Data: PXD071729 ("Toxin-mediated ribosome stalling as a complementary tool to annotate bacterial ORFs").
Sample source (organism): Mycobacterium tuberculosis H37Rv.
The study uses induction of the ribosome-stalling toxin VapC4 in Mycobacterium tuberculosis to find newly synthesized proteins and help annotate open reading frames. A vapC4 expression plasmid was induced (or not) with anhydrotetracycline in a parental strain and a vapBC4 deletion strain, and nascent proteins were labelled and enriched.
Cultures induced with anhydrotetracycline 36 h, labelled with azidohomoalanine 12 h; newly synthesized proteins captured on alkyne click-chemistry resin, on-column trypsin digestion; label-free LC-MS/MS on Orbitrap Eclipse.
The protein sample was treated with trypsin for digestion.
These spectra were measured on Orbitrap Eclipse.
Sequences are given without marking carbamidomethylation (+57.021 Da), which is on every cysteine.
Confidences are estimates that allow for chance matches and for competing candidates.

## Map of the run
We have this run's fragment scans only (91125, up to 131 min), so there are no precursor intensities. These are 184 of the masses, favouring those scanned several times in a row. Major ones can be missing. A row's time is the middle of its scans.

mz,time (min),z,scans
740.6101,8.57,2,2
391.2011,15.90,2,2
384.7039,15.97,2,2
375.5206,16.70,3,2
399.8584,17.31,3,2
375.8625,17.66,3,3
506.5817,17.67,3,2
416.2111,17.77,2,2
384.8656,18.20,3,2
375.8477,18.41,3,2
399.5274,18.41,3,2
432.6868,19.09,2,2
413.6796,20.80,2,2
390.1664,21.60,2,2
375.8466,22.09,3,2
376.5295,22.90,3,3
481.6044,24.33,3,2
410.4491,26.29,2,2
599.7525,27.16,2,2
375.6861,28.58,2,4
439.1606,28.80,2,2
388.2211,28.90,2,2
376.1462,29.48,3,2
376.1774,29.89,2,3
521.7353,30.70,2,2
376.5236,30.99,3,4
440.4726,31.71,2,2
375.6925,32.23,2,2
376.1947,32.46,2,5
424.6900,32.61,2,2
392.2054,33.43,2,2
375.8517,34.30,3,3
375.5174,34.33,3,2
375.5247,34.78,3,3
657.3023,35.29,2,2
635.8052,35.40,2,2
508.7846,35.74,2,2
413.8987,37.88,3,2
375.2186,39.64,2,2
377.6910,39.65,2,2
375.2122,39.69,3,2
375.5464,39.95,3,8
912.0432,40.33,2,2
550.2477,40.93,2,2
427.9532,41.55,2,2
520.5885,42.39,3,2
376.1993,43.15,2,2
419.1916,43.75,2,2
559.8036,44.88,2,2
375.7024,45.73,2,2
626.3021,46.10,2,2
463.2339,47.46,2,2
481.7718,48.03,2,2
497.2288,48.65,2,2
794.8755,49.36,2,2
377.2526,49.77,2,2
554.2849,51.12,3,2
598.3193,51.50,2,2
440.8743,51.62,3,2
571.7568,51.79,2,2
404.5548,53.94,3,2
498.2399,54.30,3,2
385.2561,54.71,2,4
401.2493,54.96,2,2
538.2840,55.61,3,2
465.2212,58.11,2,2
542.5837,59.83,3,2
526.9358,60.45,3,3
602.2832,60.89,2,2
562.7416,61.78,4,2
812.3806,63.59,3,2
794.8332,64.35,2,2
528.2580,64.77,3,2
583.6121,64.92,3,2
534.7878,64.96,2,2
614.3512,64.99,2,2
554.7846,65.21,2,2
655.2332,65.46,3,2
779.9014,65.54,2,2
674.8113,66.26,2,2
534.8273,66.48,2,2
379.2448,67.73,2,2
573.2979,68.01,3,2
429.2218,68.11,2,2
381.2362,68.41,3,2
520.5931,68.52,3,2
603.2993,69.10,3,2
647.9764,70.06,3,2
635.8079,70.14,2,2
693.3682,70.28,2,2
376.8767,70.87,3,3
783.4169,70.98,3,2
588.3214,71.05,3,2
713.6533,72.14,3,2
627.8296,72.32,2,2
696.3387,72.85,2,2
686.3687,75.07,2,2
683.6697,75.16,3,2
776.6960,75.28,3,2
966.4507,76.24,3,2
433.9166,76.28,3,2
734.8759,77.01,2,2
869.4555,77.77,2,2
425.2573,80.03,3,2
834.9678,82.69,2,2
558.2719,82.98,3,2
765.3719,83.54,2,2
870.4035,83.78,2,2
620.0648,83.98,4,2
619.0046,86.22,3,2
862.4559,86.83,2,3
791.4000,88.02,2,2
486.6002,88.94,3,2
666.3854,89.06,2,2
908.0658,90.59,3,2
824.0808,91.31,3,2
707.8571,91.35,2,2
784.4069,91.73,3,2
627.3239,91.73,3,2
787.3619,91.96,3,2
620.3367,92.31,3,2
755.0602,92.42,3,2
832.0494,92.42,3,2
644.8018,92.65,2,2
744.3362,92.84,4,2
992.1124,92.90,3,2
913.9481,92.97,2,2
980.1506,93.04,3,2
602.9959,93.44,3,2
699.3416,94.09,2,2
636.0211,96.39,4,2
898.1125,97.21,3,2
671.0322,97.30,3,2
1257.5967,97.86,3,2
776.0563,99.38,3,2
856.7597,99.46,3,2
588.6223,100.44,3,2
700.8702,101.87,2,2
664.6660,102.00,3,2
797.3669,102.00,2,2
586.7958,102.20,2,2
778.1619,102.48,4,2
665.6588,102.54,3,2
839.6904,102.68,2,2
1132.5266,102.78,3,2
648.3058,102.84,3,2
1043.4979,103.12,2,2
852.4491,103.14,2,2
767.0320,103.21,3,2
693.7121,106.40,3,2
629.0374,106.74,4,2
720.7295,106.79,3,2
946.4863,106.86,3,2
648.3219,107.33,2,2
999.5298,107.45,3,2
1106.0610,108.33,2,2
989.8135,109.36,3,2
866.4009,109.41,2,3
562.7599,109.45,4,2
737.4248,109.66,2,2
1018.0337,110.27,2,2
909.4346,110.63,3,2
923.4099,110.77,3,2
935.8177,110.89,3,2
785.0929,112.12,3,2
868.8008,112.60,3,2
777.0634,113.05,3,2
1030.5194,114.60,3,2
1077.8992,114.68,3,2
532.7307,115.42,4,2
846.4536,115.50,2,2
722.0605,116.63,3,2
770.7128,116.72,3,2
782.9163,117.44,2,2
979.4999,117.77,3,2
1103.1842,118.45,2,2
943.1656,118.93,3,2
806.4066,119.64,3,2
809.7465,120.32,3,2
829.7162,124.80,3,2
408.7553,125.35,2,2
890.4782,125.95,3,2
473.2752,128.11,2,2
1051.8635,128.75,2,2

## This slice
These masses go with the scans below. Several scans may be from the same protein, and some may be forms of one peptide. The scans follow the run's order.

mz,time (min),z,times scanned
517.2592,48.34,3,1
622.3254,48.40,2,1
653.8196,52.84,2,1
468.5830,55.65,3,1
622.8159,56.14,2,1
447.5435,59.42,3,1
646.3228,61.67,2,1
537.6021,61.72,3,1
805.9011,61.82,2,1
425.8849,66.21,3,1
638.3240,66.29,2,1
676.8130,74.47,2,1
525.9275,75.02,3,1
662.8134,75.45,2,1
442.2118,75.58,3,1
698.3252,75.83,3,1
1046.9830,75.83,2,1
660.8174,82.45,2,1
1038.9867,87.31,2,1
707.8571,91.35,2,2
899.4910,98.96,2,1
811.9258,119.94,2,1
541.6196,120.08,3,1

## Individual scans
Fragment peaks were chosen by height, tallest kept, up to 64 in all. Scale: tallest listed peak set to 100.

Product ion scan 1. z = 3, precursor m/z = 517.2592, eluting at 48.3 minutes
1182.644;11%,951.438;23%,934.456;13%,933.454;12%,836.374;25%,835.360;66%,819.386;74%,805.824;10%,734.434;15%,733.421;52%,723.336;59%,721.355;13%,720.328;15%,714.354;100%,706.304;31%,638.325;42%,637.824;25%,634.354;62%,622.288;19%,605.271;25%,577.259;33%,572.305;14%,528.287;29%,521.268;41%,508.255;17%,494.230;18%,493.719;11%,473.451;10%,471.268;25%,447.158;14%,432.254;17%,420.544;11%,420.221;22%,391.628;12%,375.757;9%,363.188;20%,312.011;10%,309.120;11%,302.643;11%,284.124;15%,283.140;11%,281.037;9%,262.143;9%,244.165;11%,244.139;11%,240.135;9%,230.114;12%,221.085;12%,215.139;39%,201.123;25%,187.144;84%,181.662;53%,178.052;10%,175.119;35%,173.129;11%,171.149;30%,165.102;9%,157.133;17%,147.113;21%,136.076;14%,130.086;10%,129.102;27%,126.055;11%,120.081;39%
Ion assignments: y1 147.113, y2 262.143, y3 363.188, y4 494.230, y5 622.288, y6 723.336, y8 951.438, b2 244.139, b4 471.268, b5 528.287, b7 714.354, y1-H2O 129.102, y1-NH3 130.086, y5-H2O^2 302.643, y6-NH3 706.304, y7-NH3 819.386
ID: SRVQGADLTQMTDK
Posterior probability: 99%
Source protein: Broad-specificity linear acyl-CoA dehydrogenase FadE5 (fadE5, O53666)

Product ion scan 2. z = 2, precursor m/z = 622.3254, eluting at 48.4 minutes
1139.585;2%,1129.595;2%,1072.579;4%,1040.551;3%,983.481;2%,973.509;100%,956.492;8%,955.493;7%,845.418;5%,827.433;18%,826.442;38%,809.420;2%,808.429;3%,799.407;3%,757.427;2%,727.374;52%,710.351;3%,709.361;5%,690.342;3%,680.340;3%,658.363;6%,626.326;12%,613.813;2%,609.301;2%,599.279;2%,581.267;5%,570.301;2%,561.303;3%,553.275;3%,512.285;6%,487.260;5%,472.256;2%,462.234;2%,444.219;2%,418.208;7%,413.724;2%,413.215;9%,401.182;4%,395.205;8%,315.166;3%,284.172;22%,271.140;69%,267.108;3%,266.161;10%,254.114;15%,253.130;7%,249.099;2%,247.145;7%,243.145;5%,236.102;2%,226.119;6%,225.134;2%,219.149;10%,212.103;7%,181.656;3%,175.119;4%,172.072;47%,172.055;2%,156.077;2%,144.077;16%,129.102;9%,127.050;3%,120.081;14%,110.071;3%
Ion assignments: y2 284.172, y3 413.215, y4 512.285, y5 626.326, y6 727.374, y7 826.442, y7^2 413.724, y8 973.509, y8^2 487.260, y9 1072.579, y10 1129.595, b2 172.072, b3 271.140, b4 418.208, y1-H2O 129.102, y2-H2O 266.161, y3-H2O 395.205, y5-NH3 609.301, y6-H2O 709.361, y6-NH3 710.351, y7-H2O 808.429, y7-NH3 809.420, y8-H2O 955.493, y8-NH3 956.492, b3-H2O 253.130, b3-NH3 254.114, b4-NH3 401.182, a2 144.077, a3 243.145, p-NH3^2 613.813, int(VF-CO) 219.149, int(VF) 247.145, int(EH-H2O) 249.099, int(EH) 267.108, int(VTN) 315.166, int(FVTN) 462.234, imm. H 110.071, imm. F 120.081
ID: NGVFVTNVEHK
Posterior probability: 99%
Source protein: Broad-specificity linear acyl-CoA dehydrogenase FadE5 (fadE5, O53666)

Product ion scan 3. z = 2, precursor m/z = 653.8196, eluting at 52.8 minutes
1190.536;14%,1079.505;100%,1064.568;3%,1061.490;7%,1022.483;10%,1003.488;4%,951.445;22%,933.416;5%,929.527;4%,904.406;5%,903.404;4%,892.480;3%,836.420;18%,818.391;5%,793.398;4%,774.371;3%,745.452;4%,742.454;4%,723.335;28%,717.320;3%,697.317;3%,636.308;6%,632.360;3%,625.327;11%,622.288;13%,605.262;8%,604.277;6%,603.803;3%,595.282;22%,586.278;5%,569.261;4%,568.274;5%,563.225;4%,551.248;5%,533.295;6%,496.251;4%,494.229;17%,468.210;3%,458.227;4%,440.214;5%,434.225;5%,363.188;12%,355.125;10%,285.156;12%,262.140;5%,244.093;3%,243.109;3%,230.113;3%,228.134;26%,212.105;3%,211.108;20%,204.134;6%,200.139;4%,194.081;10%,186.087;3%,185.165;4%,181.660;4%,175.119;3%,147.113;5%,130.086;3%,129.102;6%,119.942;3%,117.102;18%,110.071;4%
Compared with scan 1, this peptide measures about 243.13 Da lighter. Recurring here: scan 1's y1, y2, y3, y4, y5, y6 and y8. Moved by the same mass: scan 1's b4 to 228.134 (b2 here), b5 to 285.156 (b3 here).
Ion assignments: y1 147.113, y2 262.140, y3 363.188, y4 494.229, y5 622.288, y6 723.335, y7 836.420, y8 951.445, y9 1022.483, y10 1079.505, b2 228.134, b3 285.156, y1-H2O 129.102, y1-NH3 130.086, y5-NH3 605.262, y10-H2O 1061.490, y11-NH3 1190.536, y11-H2O^2 595.282, b2-NH3 211.108, a2 200.139, int(QG) 186.087, int(TQ-H2O) 212.105, int(TQ) 230.113, int(GAD) 244.093, int(DLTQ) 458.227
ID: VQGADLTQMTDK
Posterior probability: 99%
Source protein: Broad-specificity linear acyl-CoA dehydrogenase FadE5 (fadE5, O53666)

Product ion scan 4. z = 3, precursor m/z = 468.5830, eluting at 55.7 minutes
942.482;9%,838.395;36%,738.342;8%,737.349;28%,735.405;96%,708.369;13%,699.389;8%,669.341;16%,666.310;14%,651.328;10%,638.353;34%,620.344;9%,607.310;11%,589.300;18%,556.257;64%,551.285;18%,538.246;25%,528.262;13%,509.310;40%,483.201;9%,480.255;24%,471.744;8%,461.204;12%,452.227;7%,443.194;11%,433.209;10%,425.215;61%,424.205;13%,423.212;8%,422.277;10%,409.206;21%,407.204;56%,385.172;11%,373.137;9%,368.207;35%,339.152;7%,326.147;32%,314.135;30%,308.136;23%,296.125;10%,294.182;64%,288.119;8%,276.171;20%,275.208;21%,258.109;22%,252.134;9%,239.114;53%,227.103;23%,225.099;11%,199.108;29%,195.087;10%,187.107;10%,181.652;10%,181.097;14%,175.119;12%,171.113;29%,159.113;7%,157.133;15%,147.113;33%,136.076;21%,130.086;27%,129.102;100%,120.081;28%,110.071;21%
Ion assignments: y1 147.113, y2 275.208, y3 422.277, y4 509.310, y5 638.353, y6 735.405, y6^2 368.207, b2 239.114, b3 326.147, b4 425.215, b5 556.257, b6 669.341, y1-H2O 129.102, y1-NH3 130.086, y5-H2O 620.344, b3-H2O 308.136, b4-H2O 407.204, b5-H2O 538.246, b6-H2O 651.328, a5 528.262, int(SV-CO) 159.113, int(SV) 187.107, int(PE-CO) 199.108, int(HS) 225.099, int(PE) 227.103, int(FK) 276.171, int(PES-H2O) 296.125, int(PES) 314.135, int(PESF) 461.204, int(PESFK) 589.300, imm. H 110.071, imm. F 120.081
ID: THSVMLPESFKK
Posterior probability: 99%
Source protein: Broad-specificity linear acyl-CoA dehydrogenase FadE5 (fadE5, O53666)

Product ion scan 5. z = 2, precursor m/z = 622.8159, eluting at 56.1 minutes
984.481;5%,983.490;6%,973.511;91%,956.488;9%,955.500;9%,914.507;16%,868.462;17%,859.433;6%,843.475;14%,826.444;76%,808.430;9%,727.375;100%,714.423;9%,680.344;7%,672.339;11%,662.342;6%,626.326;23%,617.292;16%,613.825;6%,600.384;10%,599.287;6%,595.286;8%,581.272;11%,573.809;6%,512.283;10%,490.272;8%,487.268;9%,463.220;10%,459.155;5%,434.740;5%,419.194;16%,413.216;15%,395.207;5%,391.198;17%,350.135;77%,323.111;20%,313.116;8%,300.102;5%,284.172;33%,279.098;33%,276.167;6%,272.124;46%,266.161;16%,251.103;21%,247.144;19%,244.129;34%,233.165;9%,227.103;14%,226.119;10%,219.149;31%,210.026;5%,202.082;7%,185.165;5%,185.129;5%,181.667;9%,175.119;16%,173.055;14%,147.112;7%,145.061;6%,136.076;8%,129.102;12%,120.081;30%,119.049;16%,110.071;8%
Compared with scan 2, this peptide measures about 0.98 Da heavier. The peaks in common include scan 2's y2, y3, y4, y5, y6, y7 and y8. Moved by the same mass: scan 2's b2 to 173.055, b3 to 272.124, b4 to 419.194.
Ion assignments: y1 147.112, y2 284.172, y3 413.216, y4 512.283, y5 626.326, y6 727.375, y7 826.444, y8 973.511, b2 173.055, b3 272.124, b4 419.194, y1-H2O 129.102, y2-H2O 266.161, y3-H2O 395.207, y7-H2O 808.430, y8-H2O 955.500, y8-NH3 956.488, a2 145.061, a3 244.129, a4 391.198, int(VF-CO) 219.149, int(VF) 247.144, imm. H 110.071, imm. F 120.081
ID: N(deam)GVFVTNVEHK
Posterior probability: 98%
Source protein: Broad-specificity linear acyl-CoA dehydrogenase FadE5 (fadE5, O53666)

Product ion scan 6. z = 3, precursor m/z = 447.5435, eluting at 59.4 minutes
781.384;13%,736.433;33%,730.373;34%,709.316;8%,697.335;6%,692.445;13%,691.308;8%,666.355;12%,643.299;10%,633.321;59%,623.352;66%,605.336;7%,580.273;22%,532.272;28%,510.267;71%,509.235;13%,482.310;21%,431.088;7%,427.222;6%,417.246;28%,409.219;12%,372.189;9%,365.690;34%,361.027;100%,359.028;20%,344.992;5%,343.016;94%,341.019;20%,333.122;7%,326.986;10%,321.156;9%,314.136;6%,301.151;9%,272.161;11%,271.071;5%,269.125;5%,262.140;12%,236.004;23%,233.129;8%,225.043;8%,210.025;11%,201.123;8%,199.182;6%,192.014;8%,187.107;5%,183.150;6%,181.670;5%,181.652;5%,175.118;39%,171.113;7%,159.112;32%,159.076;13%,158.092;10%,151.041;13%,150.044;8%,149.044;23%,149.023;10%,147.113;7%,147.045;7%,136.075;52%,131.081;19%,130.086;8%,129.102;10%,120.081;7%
Ion assignments: y1 147.113, y2 262.140, y4 509.235, y5 580.273, y6 709.316, b2 187.107, b3 301.151, b4 372.189, y1-H2O 129.102, y1-NH3 130.086, y6-H2O 691.308, a2 159.112
ID: SVNAM(ox)LEAGW(kyn)DK
Posterior probability: 40%
Source protein: Broad-specificity linear acyl-CoA dehydrogenase FadE5 (fadE5, O53666), if the peptide is right

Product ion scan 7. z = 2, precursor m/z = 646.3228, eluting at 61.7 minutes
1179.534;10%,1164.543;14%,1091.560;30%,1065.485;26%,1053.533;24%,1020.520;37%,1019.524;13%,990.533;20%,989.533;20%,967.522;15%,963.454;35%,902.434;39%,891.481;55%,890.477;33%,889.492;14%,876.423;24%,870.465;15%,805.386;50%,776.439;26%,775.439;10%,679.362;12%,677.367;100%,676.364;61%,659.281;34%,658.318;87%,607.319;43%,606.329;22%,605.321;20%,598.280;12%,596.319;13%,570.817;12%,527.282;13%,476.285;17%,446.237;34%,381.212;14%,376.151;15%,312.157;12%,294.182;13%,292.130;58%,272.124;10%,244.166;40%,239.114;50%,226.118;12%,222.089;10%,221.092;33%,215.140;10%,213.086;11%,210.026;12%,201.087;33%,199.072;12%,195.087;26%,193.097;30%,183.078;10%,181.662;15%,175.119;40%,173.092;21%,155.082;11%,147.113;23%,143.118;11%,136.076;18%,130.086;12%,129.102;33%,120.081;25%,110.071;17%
Ion assignments: y1 147.113, y2 294.182, y3 381.212, y5 607.319, y9 1053.533, b2 239.114, y1-H2O 129.102, y1-NH3 130.086, y9-CH4SO 989.533, imm. H 110.071, imm. F 120.081, y9-CH4SO+i 990.533
ID: THSVM(ox)LPESFK
Posterior probability: 90%
Source protein: Broad-specificity linear acyl-CoA dehydrogenase FadE5 (fadE5, O53666)

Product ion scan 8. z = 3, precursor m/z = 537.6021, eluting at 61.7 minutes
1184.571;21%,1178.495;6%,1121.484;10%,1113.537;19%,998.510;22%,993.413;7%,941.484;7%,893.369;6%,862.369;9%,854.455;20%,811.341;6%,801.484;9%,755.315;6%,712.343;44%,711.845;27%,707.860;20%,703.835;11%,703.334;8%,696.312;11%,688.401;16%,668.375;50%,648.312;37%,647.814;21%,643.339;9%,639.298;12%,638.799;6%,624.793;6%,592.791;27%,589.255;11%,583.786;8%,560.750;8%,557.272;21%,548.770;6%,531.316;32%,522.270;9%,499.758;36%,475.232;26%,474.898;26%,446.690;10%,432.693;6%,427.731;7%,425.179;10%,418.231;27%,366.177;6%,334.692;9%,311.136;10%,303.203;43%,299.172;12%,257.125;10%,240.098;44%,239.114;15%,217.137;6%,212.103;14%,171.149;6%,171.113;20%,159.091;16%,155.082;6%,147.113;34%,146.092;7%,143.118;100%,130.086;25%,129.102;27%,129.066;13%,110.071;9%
Ion assignments: y1 147.113, y3 303.203, y4 418.231, y5 531.316, y6 668.375, y6^2 334.692, y7 854.455, y7^2 427.731, y8 941.484, y9 998.510, y9^2 499.758, y10 1113.537, y10^2 557.272, y11 1184.571, y11^2 592.791, b2 171.113, b3 299.172, y1-H2O 129.102, y1-NH3 130.086, y11-H2O^2 583.786, y12-H2O^2 647.814, y12-NH3^2 648.312, y13-H2O^2 711.845, y13-NH3^2 712.343, a2 143.118, int(QQ) 257.125, int(HID) 366.177, imm. H 110.071, imm. W 159.091
ID: AVQQADGSWHIDGVK
Posterior probability: 99%
Source protein: Broad-specificity linear acyl-CoA dehydrogenase FadE5 (fadE5, O53666)

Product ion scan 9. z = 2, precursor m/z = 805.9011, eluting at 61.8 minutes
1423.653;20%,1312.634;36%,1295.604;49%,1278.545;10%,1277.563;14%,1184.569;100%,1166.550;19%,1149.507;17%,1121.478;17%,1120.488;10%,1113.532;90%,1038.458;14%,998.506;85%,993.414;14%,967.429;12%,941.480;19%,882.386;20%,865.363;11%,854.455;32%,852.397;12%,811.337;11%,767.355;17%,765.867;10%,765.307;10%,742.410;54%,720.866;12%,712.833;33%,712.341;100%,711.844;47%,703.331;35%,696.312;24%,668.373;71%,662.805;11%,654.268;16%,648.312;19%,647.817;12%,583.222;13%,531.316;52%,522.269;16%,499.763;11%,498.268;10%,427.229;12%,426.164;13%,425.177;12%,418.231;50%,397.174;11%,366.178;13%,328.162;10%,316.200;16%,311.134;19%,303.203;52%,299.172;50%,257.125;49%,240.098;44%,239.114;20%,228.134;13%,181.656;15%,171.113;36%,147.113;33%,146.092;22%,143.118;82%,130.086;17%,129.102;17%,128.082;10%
The same neutral mass as scan 8, in a different charge state and at about the same time. Recurring here: that scan's y5, y6, y7, y8, y9, y9^2, y10 and y11.
Ion assignments: y1 147.113, y3 303.203, y4 418.231, y5 531.316, y6 668.373, y7 854.455, y8 941.480, y9 998.506, y9^2 499.763, y10 1113.532, y11 1184.569, y12 1312.634, b2 171.113, b3 299.172, b4 427.229, b5 498.268, y1-H2O 129.102, y1-NH3 130.086, y11-H2O 1166.550, y12-NH3 1295.604, y12-H2O^2 647.817, y12-NH3^2 648.312, y13-NH3 1423.653, y13-H2O^2 711.844, y13-NH3^2 712.341, a2 143.118, int(VQ) 228.134, int(QQ) 257.125, int(QQA) 328.162, int(HID) 366.178
ID: AVQQADGSWHIDGVK
Posterior probability: 99%
Source protein: Broad-specificity linear acyl-CoA dehydrogenase FadE5 (fadE5, O53666)

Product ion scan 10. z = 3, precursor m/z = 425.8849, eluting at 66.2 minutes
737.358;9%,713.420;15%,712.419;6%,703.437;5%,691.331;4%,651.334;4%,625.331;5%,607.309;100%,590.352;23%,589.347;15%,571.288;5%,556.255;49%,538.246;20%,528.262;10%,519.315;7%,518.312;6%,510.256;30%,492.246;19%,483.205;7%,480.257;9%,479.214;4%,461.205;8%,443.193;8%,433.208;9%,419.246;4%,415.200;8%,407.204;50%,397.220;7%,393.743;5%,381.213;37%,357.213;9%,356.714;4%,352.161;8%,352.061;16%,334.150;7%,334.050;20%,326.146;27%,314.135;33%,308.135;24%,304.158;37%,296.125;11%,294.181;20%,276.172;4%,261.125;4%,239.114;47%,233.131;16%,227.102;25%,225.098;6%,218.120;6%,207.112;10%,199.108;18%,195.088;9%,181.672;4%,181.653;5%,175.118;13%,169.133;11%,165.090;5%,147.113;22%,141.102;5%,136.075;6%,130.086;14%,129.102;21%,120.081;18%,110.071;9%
Relative to scan 7, the neutral mass is about 16.00 Da lighter. Shared peaks include that scan's b2, y1, y2, y3 and y5.
Ion assignments: y1 147.113, y2 294.181, y3 381.213, y4 510.256, y5 607.309, y5^2 304.158, b2 239.114, b3 326.146, b5 556.255, y1-H2O 129.102, y1-NH3 130.086, y2-H2O 276.172, y4-H2O 492.246, b3-H2O 308.135, b4-H2O 407.204, b5-H2O 538.246, b6-H2O 651.334, a5 528.262, int(PE-CO) 199.108, int(HS) 225.098, int(PE) 227.102, int(PES-H2O) 296.125, int(PES) 314.135, int(PESF) 461.205, imm. H 110.071, imm. F 120.081
ID: THSVMLPESFK
Posterior probability: 99%
Source protein: Broad-specificity linear acyl-CoA dehydrogenase FadE5 (fadE5, O53666)

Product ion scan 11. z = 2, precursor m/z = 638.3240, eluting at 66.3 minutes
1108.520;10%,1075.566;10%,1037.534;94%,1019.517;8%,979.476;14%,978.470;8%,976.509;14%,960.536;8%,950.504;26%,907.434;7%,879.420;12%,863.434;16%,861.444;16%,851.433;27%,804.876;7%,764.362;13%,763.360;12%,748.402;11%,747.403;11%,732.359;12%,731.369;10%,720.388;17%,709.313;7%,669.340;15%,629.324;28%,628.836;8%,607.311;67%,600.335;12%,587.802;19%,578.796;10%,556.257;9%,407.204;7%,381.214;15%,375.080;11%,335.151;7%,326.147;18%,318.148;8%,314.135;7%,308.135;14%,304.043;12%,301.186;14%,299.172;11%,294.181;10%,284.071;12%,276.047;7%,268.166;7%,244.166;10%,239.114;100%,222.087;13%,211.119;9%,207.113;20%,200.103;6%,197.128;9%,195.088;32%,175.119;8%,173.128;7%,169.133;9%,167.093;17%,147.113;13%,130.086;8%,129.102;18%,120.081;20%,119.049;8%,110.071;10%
The same neutral mass as scan 10, in a different charge state and at about the same time. Shared peaks include that scan's b2, b3, b5, y1, y2, y3 and y5.
Ion assignments: y1 147.113, y2 294.181, y3 381.214, y5 607.311, y6 720.388, y7 851.433, y8 950.504, y9 1037.534, y10^2 587.802, b2 239.114, b3 326.147, b5 556.257, b6 669.340, y1-H2O 129.102, y1-NH3 130.086, y9-H2O 1019.517, y10-H2O^2 578.796, b3-H2O 308.135, b4-H2O 407.204, a2 211.119, p-H2O^2 629.324, int(PES) 314.135, int(SVM) 318.148, imm. H 110.071, imm. F 120.081
ID: THSVMLPESFK
Posterior probability: 99%
Source protein: Broad-specificity linear acyl-CoA dehydrogenase FadE5 (fadE5, O53666)

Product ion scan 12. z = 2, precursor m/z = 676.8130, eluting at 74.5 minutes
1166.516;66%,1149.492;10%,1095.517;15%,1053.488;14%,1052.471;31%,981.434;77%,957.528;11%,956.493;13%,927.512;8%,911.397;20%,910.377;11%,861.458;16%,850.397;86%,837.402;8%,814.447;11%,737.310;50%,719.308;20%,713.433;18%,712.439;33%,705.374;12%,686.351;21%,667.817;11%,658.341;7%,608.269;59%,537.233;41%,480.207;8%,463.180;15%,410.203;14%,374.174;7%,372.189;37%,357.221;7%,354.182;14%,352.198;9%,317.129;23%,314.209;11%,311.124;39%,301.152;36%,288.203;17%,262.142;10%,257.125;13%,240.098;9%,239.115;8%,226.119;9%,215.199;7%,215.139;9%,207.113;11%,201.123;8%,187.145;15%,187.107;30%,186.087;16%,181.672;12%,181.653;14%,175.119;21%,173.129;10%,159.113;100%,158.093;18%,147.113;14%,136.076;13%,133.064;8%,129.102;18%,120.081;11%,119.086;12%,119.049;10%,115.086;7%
Ion assignments: y1 147.113, y2 262.142, y3 480.207, y4 537.233, y5 608.269, y6 737.310, y7 850.397, y8 981.434, y9 1052.471, y10 1166.516, b2 187.107, b3 301.152, b4 372.189, y1-H2O 129.102, y3-NH3 463.180, y6-H2O 719.308, y10-NH3 1149.492, b4-H2O 354.182, a2 159.113, p-H2O^2 667.817, int(NA-CO) 158.093, int(NA) 186.087, int(NAM) 317.129, int(MLE) 374.174
ID: SVNAMLEAGW(diox)DK
Posterior probability: 90%
Source protein: Broad-specificity linear acyl-CoA dehydrogenase FadE5 (fadE5, O53666)

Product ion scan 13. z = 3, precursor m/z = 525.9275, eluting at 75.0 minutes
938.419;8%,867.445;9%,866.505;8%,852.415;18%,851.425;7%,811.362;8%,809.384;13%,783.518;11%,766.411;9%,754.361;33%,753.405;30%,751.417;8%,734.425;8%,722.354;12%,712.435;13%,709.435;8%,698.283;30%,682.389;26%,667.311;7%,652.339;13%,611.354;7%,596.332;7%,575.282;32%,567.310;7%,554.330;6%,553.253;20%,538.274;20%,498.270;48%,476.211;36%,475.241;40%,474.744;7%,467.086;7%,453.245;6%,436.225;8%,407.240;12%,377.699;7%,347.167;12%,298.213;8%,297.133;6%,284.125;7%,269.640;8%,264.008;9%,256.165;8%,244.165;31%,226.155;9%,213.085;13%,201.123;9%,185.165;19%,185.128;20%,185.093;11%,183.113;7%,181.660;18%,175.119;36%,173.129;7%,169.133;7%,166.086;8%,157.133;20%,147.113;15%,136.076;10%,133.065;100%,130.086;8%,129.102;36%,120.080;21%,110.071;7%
Ion assignments: y1 175.119, y3 347.167, y4 476.211, y5 575.282, y6 722.354, y7 809.384, y8 938.419, b2 185.128, b6 567.310, a2 157.133, int(EGP) 284.125, imm. F 120.080
ID: LAEGPVAESFVEGDR
Posterior probability: 99%
Source protein: Broad-specificity linear acyl-CoA dehydrogenase FadE5 (fadE5, O53666)

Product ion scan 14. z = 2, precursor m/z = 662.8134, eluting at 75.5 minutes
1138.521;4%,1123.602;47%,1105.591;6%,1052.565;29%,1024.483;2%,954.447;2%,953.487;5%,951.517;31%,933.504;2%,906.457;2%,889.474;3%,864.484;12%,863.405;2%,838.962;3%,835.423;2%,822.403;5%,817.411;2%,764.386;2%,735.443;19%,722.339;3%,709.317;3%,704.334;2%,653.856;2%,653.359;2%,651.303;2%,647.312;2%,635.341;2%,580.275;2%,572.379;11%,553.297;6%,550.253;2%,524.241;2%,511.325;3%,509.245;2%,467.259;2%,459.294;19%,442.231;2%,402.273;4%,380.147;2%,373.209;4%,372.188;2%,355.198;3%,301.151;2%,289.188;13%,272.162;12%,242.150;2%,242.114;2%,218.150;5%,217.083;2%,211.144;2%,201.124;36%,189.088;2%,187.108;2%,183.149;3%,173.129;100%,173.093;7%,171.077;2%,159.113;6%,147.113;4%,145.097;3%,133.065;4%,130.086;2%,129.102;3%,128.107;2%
Ion assignments: y1 147.113, y5 580.275, y6 709.317, y7 822.403, y9 1024.483, y10 1138.521, b2 187.108, b3 301.151, b4 372.188, y1-H2O 129.102, y1-NH3 130.086, a2 159.113
ID: SVNAMLEAGW(kyn)DK
Posterior probability: 40%
Source protein: Broad-specificity linear acyl-CoA dehydrogenase FadE5 (fadE5, O53666), if the peptide is right

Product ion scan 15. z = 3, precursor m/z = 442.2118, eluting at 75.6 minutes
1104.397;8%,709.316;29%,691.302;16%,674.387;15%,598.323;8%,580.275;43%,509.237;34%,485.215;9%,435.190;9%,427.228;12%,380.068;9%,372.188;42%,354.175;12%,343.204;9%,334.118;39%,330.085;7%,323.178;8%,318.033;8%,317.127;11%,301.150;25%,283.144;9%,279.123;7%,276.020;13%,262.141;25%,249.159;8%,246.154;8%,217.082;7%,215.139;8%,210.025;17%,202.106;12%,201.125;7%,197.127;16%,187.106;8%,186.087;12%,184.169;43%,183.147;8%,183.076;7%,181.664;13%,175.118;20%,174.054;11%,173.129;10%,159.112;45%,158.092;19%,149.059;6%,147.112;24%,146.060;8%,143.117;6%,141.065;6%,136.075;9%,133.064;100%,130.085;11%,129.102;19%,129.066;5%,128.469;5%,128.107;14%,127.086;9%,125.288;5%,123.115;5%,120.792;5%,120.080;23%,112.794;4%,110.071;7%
Against scan 12, this peptide measures about 28.00 Da lighter. Recurring here: scan 12's b2, b3, b4, y1 and y2. Moved by the same mass: that scan's y4 to 509.237, y5 to 580.275, y6 to 709.316.
Ion assignments: y1 147.112, y2 262.141, y4 509.237, y5 580.275, y6 709.316, b2 187.106, b3 301.150, b4 372.188, y1-H2O 129.102, y1-NH3 130.085, y3-NH3 435.190, y6-H2O 691.302, b3-H2O 283.144, b4-H2O 354.175, b5-H2O 485.215, a2 159.112, int(NAM) 317.127
ID: SVNAMLEAGW(kyn)DK
Posterior probability: 90%
Source protein: Broad-specificity linear acyl-CoA dehydrogenase FadE5 (fadE5, O53666)

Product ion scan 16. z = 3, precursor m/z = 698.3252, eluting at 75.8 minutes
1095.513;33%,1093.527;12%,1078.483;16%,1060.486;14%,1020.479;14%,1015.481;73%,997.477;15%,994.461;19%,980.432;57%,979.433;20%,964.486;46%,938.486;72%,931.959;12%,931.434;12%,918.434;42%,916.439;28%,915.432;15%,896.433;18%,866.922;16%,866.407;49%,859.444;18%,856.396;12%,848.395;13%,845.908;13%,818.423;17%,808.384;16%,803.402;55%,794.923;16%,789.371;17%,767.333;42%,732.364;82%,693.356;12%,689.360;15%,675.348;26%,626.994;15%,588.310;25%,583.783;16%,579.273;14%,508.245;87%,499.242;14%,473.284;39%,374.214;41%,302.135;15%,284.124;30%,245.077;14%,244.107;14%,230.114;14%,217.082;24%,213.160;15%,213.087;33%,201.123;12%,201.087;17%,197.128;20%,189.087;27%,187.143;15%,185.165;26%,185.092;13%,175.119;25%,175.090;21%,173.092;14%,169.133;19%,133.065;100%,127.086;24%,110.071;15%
Ion assignments: y1 175.119, y4 374.214, y5 473.284, y6 588.310, y7 675.348, y8 732.364, y9 803.402, y10 918.434, y11 1015.481, y11^2 508.245, b2 244.107, b8 848.395, b10 1078.483, y11-H2O 997.477, y11-H2O^2 499.242, y19-H2O^2 916.439, b9-H2O 931.434, b10-H2O 1060.486, int(PDA) 284.124, int(SDV) 302.135
ID: GWGSTM(ox)VLTEPDAGSDVGAAR
Posterior probability: 99%
Source protein: Broad-specificity linear acyl-CoA dehydrogenase FadE5 (fadE5, O53666)

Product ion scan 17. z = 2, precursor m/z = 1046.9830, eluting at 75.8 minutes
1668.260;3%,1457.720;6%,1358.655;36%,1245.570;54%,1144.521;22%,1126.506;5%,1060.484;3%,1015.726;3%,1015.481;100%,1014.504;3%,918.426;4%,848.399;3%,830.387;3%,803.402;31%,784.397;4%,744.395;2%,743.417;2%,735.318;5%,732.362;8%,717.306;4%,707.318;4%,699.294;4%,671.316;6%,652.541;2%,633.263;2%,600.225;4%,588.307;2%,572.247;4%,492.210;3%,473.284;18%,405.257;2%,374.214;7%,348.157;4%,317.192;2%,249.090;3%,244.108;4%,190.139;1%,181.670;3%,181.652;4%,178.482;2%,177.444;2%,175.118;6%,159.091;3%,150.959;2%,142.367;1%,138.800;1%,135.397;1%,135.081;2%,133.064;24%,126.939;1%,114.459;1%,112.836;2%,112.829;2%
The same neutral mass as scan 16, at another charge and at about the same time. Shared peaks include that scan's y1, y4, y5, y6, y8, y9, y10 and y11.
Ion assignments: y1 175.118, y3 317.192, y4 374.214, y5 473.284, y6 588.307, y8 732.362, y9 803.402, y10 918.426, y11 1015.481, y12 1144.521, y13 1245.570, y14 1358.655, y15 1457.720, b2 244.108, b7 735.318, b8 848.399, y12-H2O 1126.506, y14-NH3^2 671.316, b6-CH4SO 572.247, b7-H2O 717.306, b8-CH4SO 784.397, b8-H2O 830.387, b10-H2O 1060.484, a7 707.318, int(TM(ox)) 249.090, int(TM(ox)V) 348.157, imm. W 159.091
ID: GWGSTM(ox)VLTEPDAGSDVGAAR
Posterior probability: 99%
Source protein: Broad-specificity linear acyl-CoA dehydrogenase FadE5 (fadE5, O53666)

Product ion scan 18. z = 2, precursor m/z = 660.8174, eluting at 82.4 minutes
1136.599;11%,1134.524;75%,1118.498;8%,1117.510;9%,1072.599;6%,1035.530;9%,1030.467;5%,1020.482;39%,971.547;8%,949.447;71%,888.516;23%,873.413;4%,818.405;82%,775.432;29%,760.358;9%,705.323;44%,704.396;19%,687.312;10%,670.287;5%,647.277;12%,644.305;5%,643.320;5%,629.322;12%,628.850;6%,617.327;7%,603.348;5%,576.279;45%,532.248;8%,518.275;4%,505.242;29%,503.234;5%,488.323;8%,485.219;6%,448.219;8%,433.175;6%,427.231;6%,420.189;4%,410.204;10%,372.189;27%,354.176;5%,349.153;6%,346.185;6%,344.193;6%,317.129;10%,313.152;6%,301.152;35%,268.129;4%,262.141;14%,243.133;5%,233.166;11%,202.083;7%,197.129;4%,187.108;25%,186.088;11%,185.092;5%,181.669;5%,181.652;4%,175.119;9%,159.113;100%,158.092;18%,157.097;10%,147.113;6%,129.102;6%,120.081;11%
Compared with scan 15, this peptide measures about 3.99 Da lighter. Shared peaks include scan 15's b2, b3, b4, y1 and y2. Moved by the same mass: scan 15's y4 to 505.242, y5 to 576.279, y6 to 705.323.
Ion assignments: y1 147.113, y2 262.141, y3 448.219, y4 505.242, y5 576.279, y6 705.323, y7 818.405, y8 949.447, y9 1020.482, y10 1134.524, b2 187.108, b3 301.152, b4 372.189, b5 503.234, b9 873.413, y1-H2O 129.102, y6-H2O 687.312, y10-NH3 1117.510, b4-H2O 354.176, b5-H2O 485.219, a2 159.113, a4 344.193, int(NA-CO) 158.092, int(NA) 186.088, int(LE) 243.133, int(NAM) 317.129
ID: SVNAMLEAGWDK
Posterior probability: 99%
Source protein: Broad-specificity linear acyl-CoA dehydrogenase FadE5 (fadE5, O53666)
Likely co-fragmented peptide: SPTM(ox)LATDLSLR (2+), giving y1 175.119, b2 185.092, b4 433.175, y4 488.323, y5 603.348, y6 704.396, y7 775.432, y8 888.516, y10 1136.599

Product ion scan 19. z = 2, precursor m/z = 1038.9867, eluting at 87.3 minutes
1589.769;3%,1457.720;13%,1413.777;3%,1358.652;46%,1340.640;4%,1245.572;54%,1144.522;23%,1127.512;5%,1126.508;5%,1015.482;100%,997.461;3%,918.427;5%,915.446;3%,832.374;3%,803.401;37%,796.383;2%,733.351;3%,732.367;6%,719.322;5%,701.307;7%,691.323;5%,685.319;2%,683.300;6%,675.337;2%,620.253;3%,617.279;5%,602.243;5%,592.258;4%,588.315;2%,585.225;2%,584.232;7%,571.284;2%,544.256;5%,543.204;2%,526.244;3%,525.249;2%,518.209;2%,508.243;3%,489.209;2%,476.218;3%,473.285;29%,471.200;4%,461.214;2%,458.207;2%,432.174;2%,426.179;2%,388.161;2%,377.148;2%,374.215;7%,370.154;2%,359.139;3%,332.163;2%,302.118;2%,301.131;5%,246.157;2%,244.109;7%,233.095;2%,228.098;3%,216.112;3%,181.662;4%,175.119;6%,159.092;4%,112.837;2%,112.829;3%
Against scan 17, the neutral mass is about 15.99 Da lighter. The peaks in common include that scan's y8, y9, y10, y11, y12, y13, y14 and y15. Moved by the same mass: scan 17's b7 to 719.322.
Ion assignments: y1 175.119, y2 246.157, y4 374.215, y5 473.285, y6 588.315, y7 675.337, y8 732.367, y9 803.401, y10 918.427, y11 1015.482, y11^2 508.243, y12 1144.522, y13 1245.572, y14 1358.652, y15 1457.720, b2 244.109, b3 301.131, b4 388.161, b5 489.209, b6 620.253, b7 719.322, y6-NH3 571.284, y11-H2O 997.461, y12-H2O 1126.508, y12-NH3 1127.512, y14-H2O 1340.640, b4-H2O 370.154, b5-H2O 471.200, b6-H2O 602.243, b7-H2O 701.307, b9-H2O 915.446, a2 216.112, a5 461.214, a6 592.258, a7 691.323, int(TM) 233.095, int(TMV) 332.163, int(GSTM) 377.148, int(PDAGSD) 543.204, imm. W 159.092
ID: GWGSTMVLTEPDAGSDVGAAR
Posterior probability: 99%
Source protein: Broad-specificity linear acyl-CoA dehydrogenase FadE5 (fadE5, O53666)

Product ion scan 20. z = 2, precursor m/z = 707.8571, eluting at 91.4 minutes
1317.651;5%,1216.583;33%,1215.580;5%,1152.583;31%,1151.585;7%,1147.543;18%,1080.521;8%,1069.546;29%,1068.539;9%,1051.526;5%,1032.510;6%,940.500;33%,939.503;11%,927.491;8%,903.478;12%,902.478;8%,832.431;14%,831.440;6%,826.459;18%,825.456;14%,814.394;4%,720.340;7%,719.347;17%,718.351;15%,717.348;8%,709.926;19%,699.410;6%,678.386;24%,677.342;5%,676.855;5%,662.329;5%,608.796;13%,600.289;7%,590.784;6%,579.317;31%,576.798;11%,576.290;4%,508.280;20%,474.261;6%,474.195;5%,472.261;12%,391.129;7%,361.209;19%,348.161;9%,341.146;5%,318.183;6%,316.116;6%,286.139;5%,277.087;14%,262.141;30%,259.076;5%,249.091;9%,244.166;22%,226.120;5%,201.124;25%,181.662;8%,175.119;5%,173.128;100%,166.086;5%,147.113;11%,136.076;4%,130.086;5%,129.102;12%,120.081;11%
Ion assignments: y1 147.113, y2 244.166, y4 472.261, y7 717.348, y1-NH3 130.086, a2 129.102
ID: VGIDEALGGMPMPK
Posterior probability: 90%
Source protein: Broad-specificity linear acyl-CoA dehydrogenase FadE5 (fadE5, O53666)
Likely co-fragmented peptide: TVM(ox)ENFVAFVDK (2+), giving b2 201.124, y2 262.141, b3 348.161, y3 361.209, y4 508.280, y5 579.317, y6 678.386, y7 825.456, y9 1068.539, y10 1215.580

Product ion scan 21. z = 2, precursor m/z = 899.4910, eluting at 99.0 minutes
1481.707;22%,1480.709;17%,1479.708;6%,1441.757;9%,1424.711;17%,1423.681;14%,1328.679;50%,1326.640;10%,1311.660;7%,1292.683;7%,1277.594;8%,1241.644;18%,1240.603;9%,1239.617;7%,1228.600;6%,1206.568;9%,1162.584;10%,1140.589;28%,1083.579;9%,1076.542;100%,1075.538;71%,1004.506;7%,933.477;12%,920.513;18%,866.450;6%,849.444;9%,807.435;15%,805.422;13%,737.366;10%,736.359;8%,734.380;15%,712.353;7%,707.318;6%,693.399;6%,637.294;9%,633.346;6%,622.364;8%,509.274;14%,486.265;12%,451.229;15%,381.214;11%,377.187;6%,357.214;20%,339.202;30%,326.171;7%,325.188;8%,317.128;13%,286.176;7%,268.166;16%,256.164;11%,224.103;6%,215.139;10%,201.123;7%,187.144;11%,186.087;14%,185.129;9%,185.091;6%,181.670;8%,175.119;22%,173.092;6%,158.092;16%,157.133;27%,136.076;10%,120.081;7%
Ion assignments: y3 381.214, y4 509.274, y5 622.364, y6 693.399, y7 807.435, y8 920.513, y9 1083.579, y10 1140.589, y11 1241.644, y12 1328.679, y13 1441.757, b2 185.129, b3 256.164, b4 357.214, y2-NH3 201.123, y12-NH3 1311.660, b4-H2O 339.202, a2 157.133, int(IAT-H2O) 268.166, int(IAT) 286.176, imm. Y 136.076
ID: AIATLSTGYLNALQYAK
Posterior probability: 99%
Source protein: Broad-specificity linear acyl-CoA dehydrogenase FadE5 (fadE5, O53666)
Likely co-fragmented peptide: NAMGPSYPELVADFER (2+), giving y1 175.119, b2 186.087, b3 317.128, y3 451.229, y5 637.294, y6 736.359, y7 849.444, y9 1075.538, y13 1479.708

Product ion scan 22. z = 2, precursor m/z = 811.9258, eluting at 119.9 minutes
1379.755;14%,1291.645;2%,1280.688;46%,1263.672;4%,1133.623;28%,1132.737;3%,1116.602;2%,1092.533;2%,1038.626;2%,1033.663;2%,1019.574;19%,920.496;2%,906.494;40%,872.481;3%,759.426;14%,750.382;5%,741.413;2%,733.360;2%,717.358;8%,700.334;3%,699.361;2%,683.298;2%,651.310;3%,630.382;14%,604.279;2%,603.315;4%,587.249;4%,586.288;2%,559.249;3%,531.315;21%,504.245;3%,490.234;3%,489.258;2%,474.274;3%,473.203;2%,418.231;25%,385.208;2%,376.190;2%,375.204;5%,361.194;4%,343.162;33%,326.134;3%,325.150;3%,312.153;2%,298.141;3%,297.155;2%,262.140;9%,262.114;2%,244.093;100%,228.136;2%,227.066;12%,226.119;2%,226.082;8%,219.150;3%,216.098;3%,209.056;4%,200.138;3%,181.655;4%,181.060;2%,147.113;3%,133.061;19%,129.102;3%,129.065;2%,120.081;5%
Ion assignments: y1 147.113, y2 262.140, y4 418.231, y5 531.315, y6 630.382, y7 759.426, y8 906.494, y9 1019.574, y10 1133.623, y11 1280.688, y12 1379.755, b2 244.093, b3 343.162, b4 490.234, b5 604.279, b6 717.358, b9 1092.533, y1-H2O 129.102, y7-H2O 741.413, y10-NH3 1116.602, y11-NH3 1263.672, b2-H2O 226.082, b2-NH3 227.066, b3-H2O 325.150, b3-NH3 326.134, b4-NH3 473.203, b5-NH3 587.249, b6-NH3 700.334, a2 216.098, int(QV-CO) 200.138, int(QV) 228.136, int(QVF) 375.204, int(FEV) 376.190, int(LGVD) 385.208, int(VFNL) 474.274, int(NLFE) 504.245, imm. F 120.081
ID: DQVFNLFEVLGVDK
Posterior probability: 99%
Source protein: Broad-specificity linear acyl-CoA dehydrogenase FadE5 (fadE5, O53666)

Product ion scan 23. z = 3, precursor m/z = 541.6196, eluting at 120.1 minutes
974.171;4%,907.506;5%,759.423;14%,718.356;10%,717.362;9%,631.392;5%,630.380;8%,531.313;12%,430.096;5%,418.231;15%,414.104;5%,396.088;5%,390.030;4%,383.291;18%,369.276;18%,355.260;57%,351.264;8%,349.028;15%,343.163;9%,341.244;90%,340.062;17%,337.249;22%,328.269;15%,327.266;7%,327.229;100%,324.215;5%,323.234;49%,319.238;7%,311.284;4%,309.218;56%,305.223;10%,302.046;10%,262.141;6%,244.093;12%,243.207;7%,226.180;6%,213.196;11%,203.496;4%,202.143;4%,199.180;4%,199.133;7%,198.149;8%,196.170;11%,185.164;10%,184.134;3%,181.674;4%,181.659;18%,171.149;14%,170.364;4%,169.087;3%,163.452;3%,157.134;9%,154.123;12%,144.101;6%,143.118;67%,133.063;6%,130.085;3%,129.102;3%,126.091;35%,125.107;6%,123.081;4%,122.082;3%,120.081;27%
The same neutral mass as scan 22, in a different charge state and at about the same time. The peaks in common include scan 22's b2, b3, b6, y2, y4, y5, y6 and y7.
Ion assignments: y2 262.141, y4 418.231, y5 531.313, y6 630.380, y7 759.423, b2 244.093, b3 343.163, b6 717.362, y1-H2O 129.102, y1-NH3 130.085, imm. F 120.081
ID: DQVFNLFEVLGVDK
Posterior probability: 90%
Source protein: Broad-specificity linear acyl-CoA dehydrogenase FadE5 (fadE5, O53666)

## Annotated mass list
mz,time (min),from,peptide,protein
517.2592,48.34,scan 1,SRVQGADLTQMTDK,fadE5
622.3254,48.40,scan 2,NGVFVTNVEHK,fadE5
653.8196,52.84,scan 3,VQGADLTQMTDK,fadE5
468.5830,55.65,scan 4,THSVMLPESFKK,fadE5
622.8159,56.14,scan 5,N(deam)GVFVTNVEHK,fadE5
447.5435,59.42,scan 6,SVNAM(ox)LEAGW(kyn)DK (only a guess),"fadE5, if the peptide is right"
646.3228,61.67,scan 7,THSVM(ox)LPESFK,fadE5
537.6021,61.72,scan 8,AVQQADGSWHIDGVK,fadE5
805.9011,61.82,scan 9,AVQQADGSWHIDGVK,fadE5
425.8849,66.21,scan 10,THSVMLPESFK,fadE5
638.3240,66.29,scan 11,THSVMLPESFK,fadE5
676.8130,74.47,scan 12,SVNAMLEAGW(diox)DK,fadE5
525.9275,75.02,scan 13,LAEGPVAESFVEGDR,fadE5
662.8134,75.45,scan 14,SVNAMLEAGW(kyn)DK (only a guess),"fadE5, if the peptide is right"
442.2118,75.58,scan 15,SVNAMLEAGW(kyn)DK,fadE5
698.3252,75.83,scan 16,GWGSTM(ox)VLTEPDAGSDVGAAR,fadE5
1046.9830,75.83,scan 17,GWGSTM(ox)VLTEPDAGSDVGAAR,fadE5
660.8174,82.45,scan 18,SVNAMLEAGWDK,fadE5
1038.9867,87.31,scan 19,GWGSTMVLTEPDAGSDVGAAR,fadE5
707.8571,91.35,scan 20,VGIDEALGGMPMPK,fadE5
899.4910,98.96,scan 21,AIATLSTGYLNALQYAK,fadE5
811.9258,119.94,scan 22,DQVFNLFEVLGVDK,fadE5
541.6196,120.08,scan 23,DQVFNLFEVLGVDK,fadE5

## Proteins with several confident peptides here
- Scans 1, 2, 3, 4, 5, 7, 8, 9, 10, 11, 12, 13, 15, 16, 17, 18, 19, 20, 21, 22 and 23: 12 peptides of Broad-specificity linear acyl-CoA dehydrogenase FadE5 (fadE5, O53666). These scans cover residues 10-23, 48-62, 71-108, 157-177, 180-194, 248-258 and 308-338 of its 611 residues. Scans 6 and 14 may belong here too.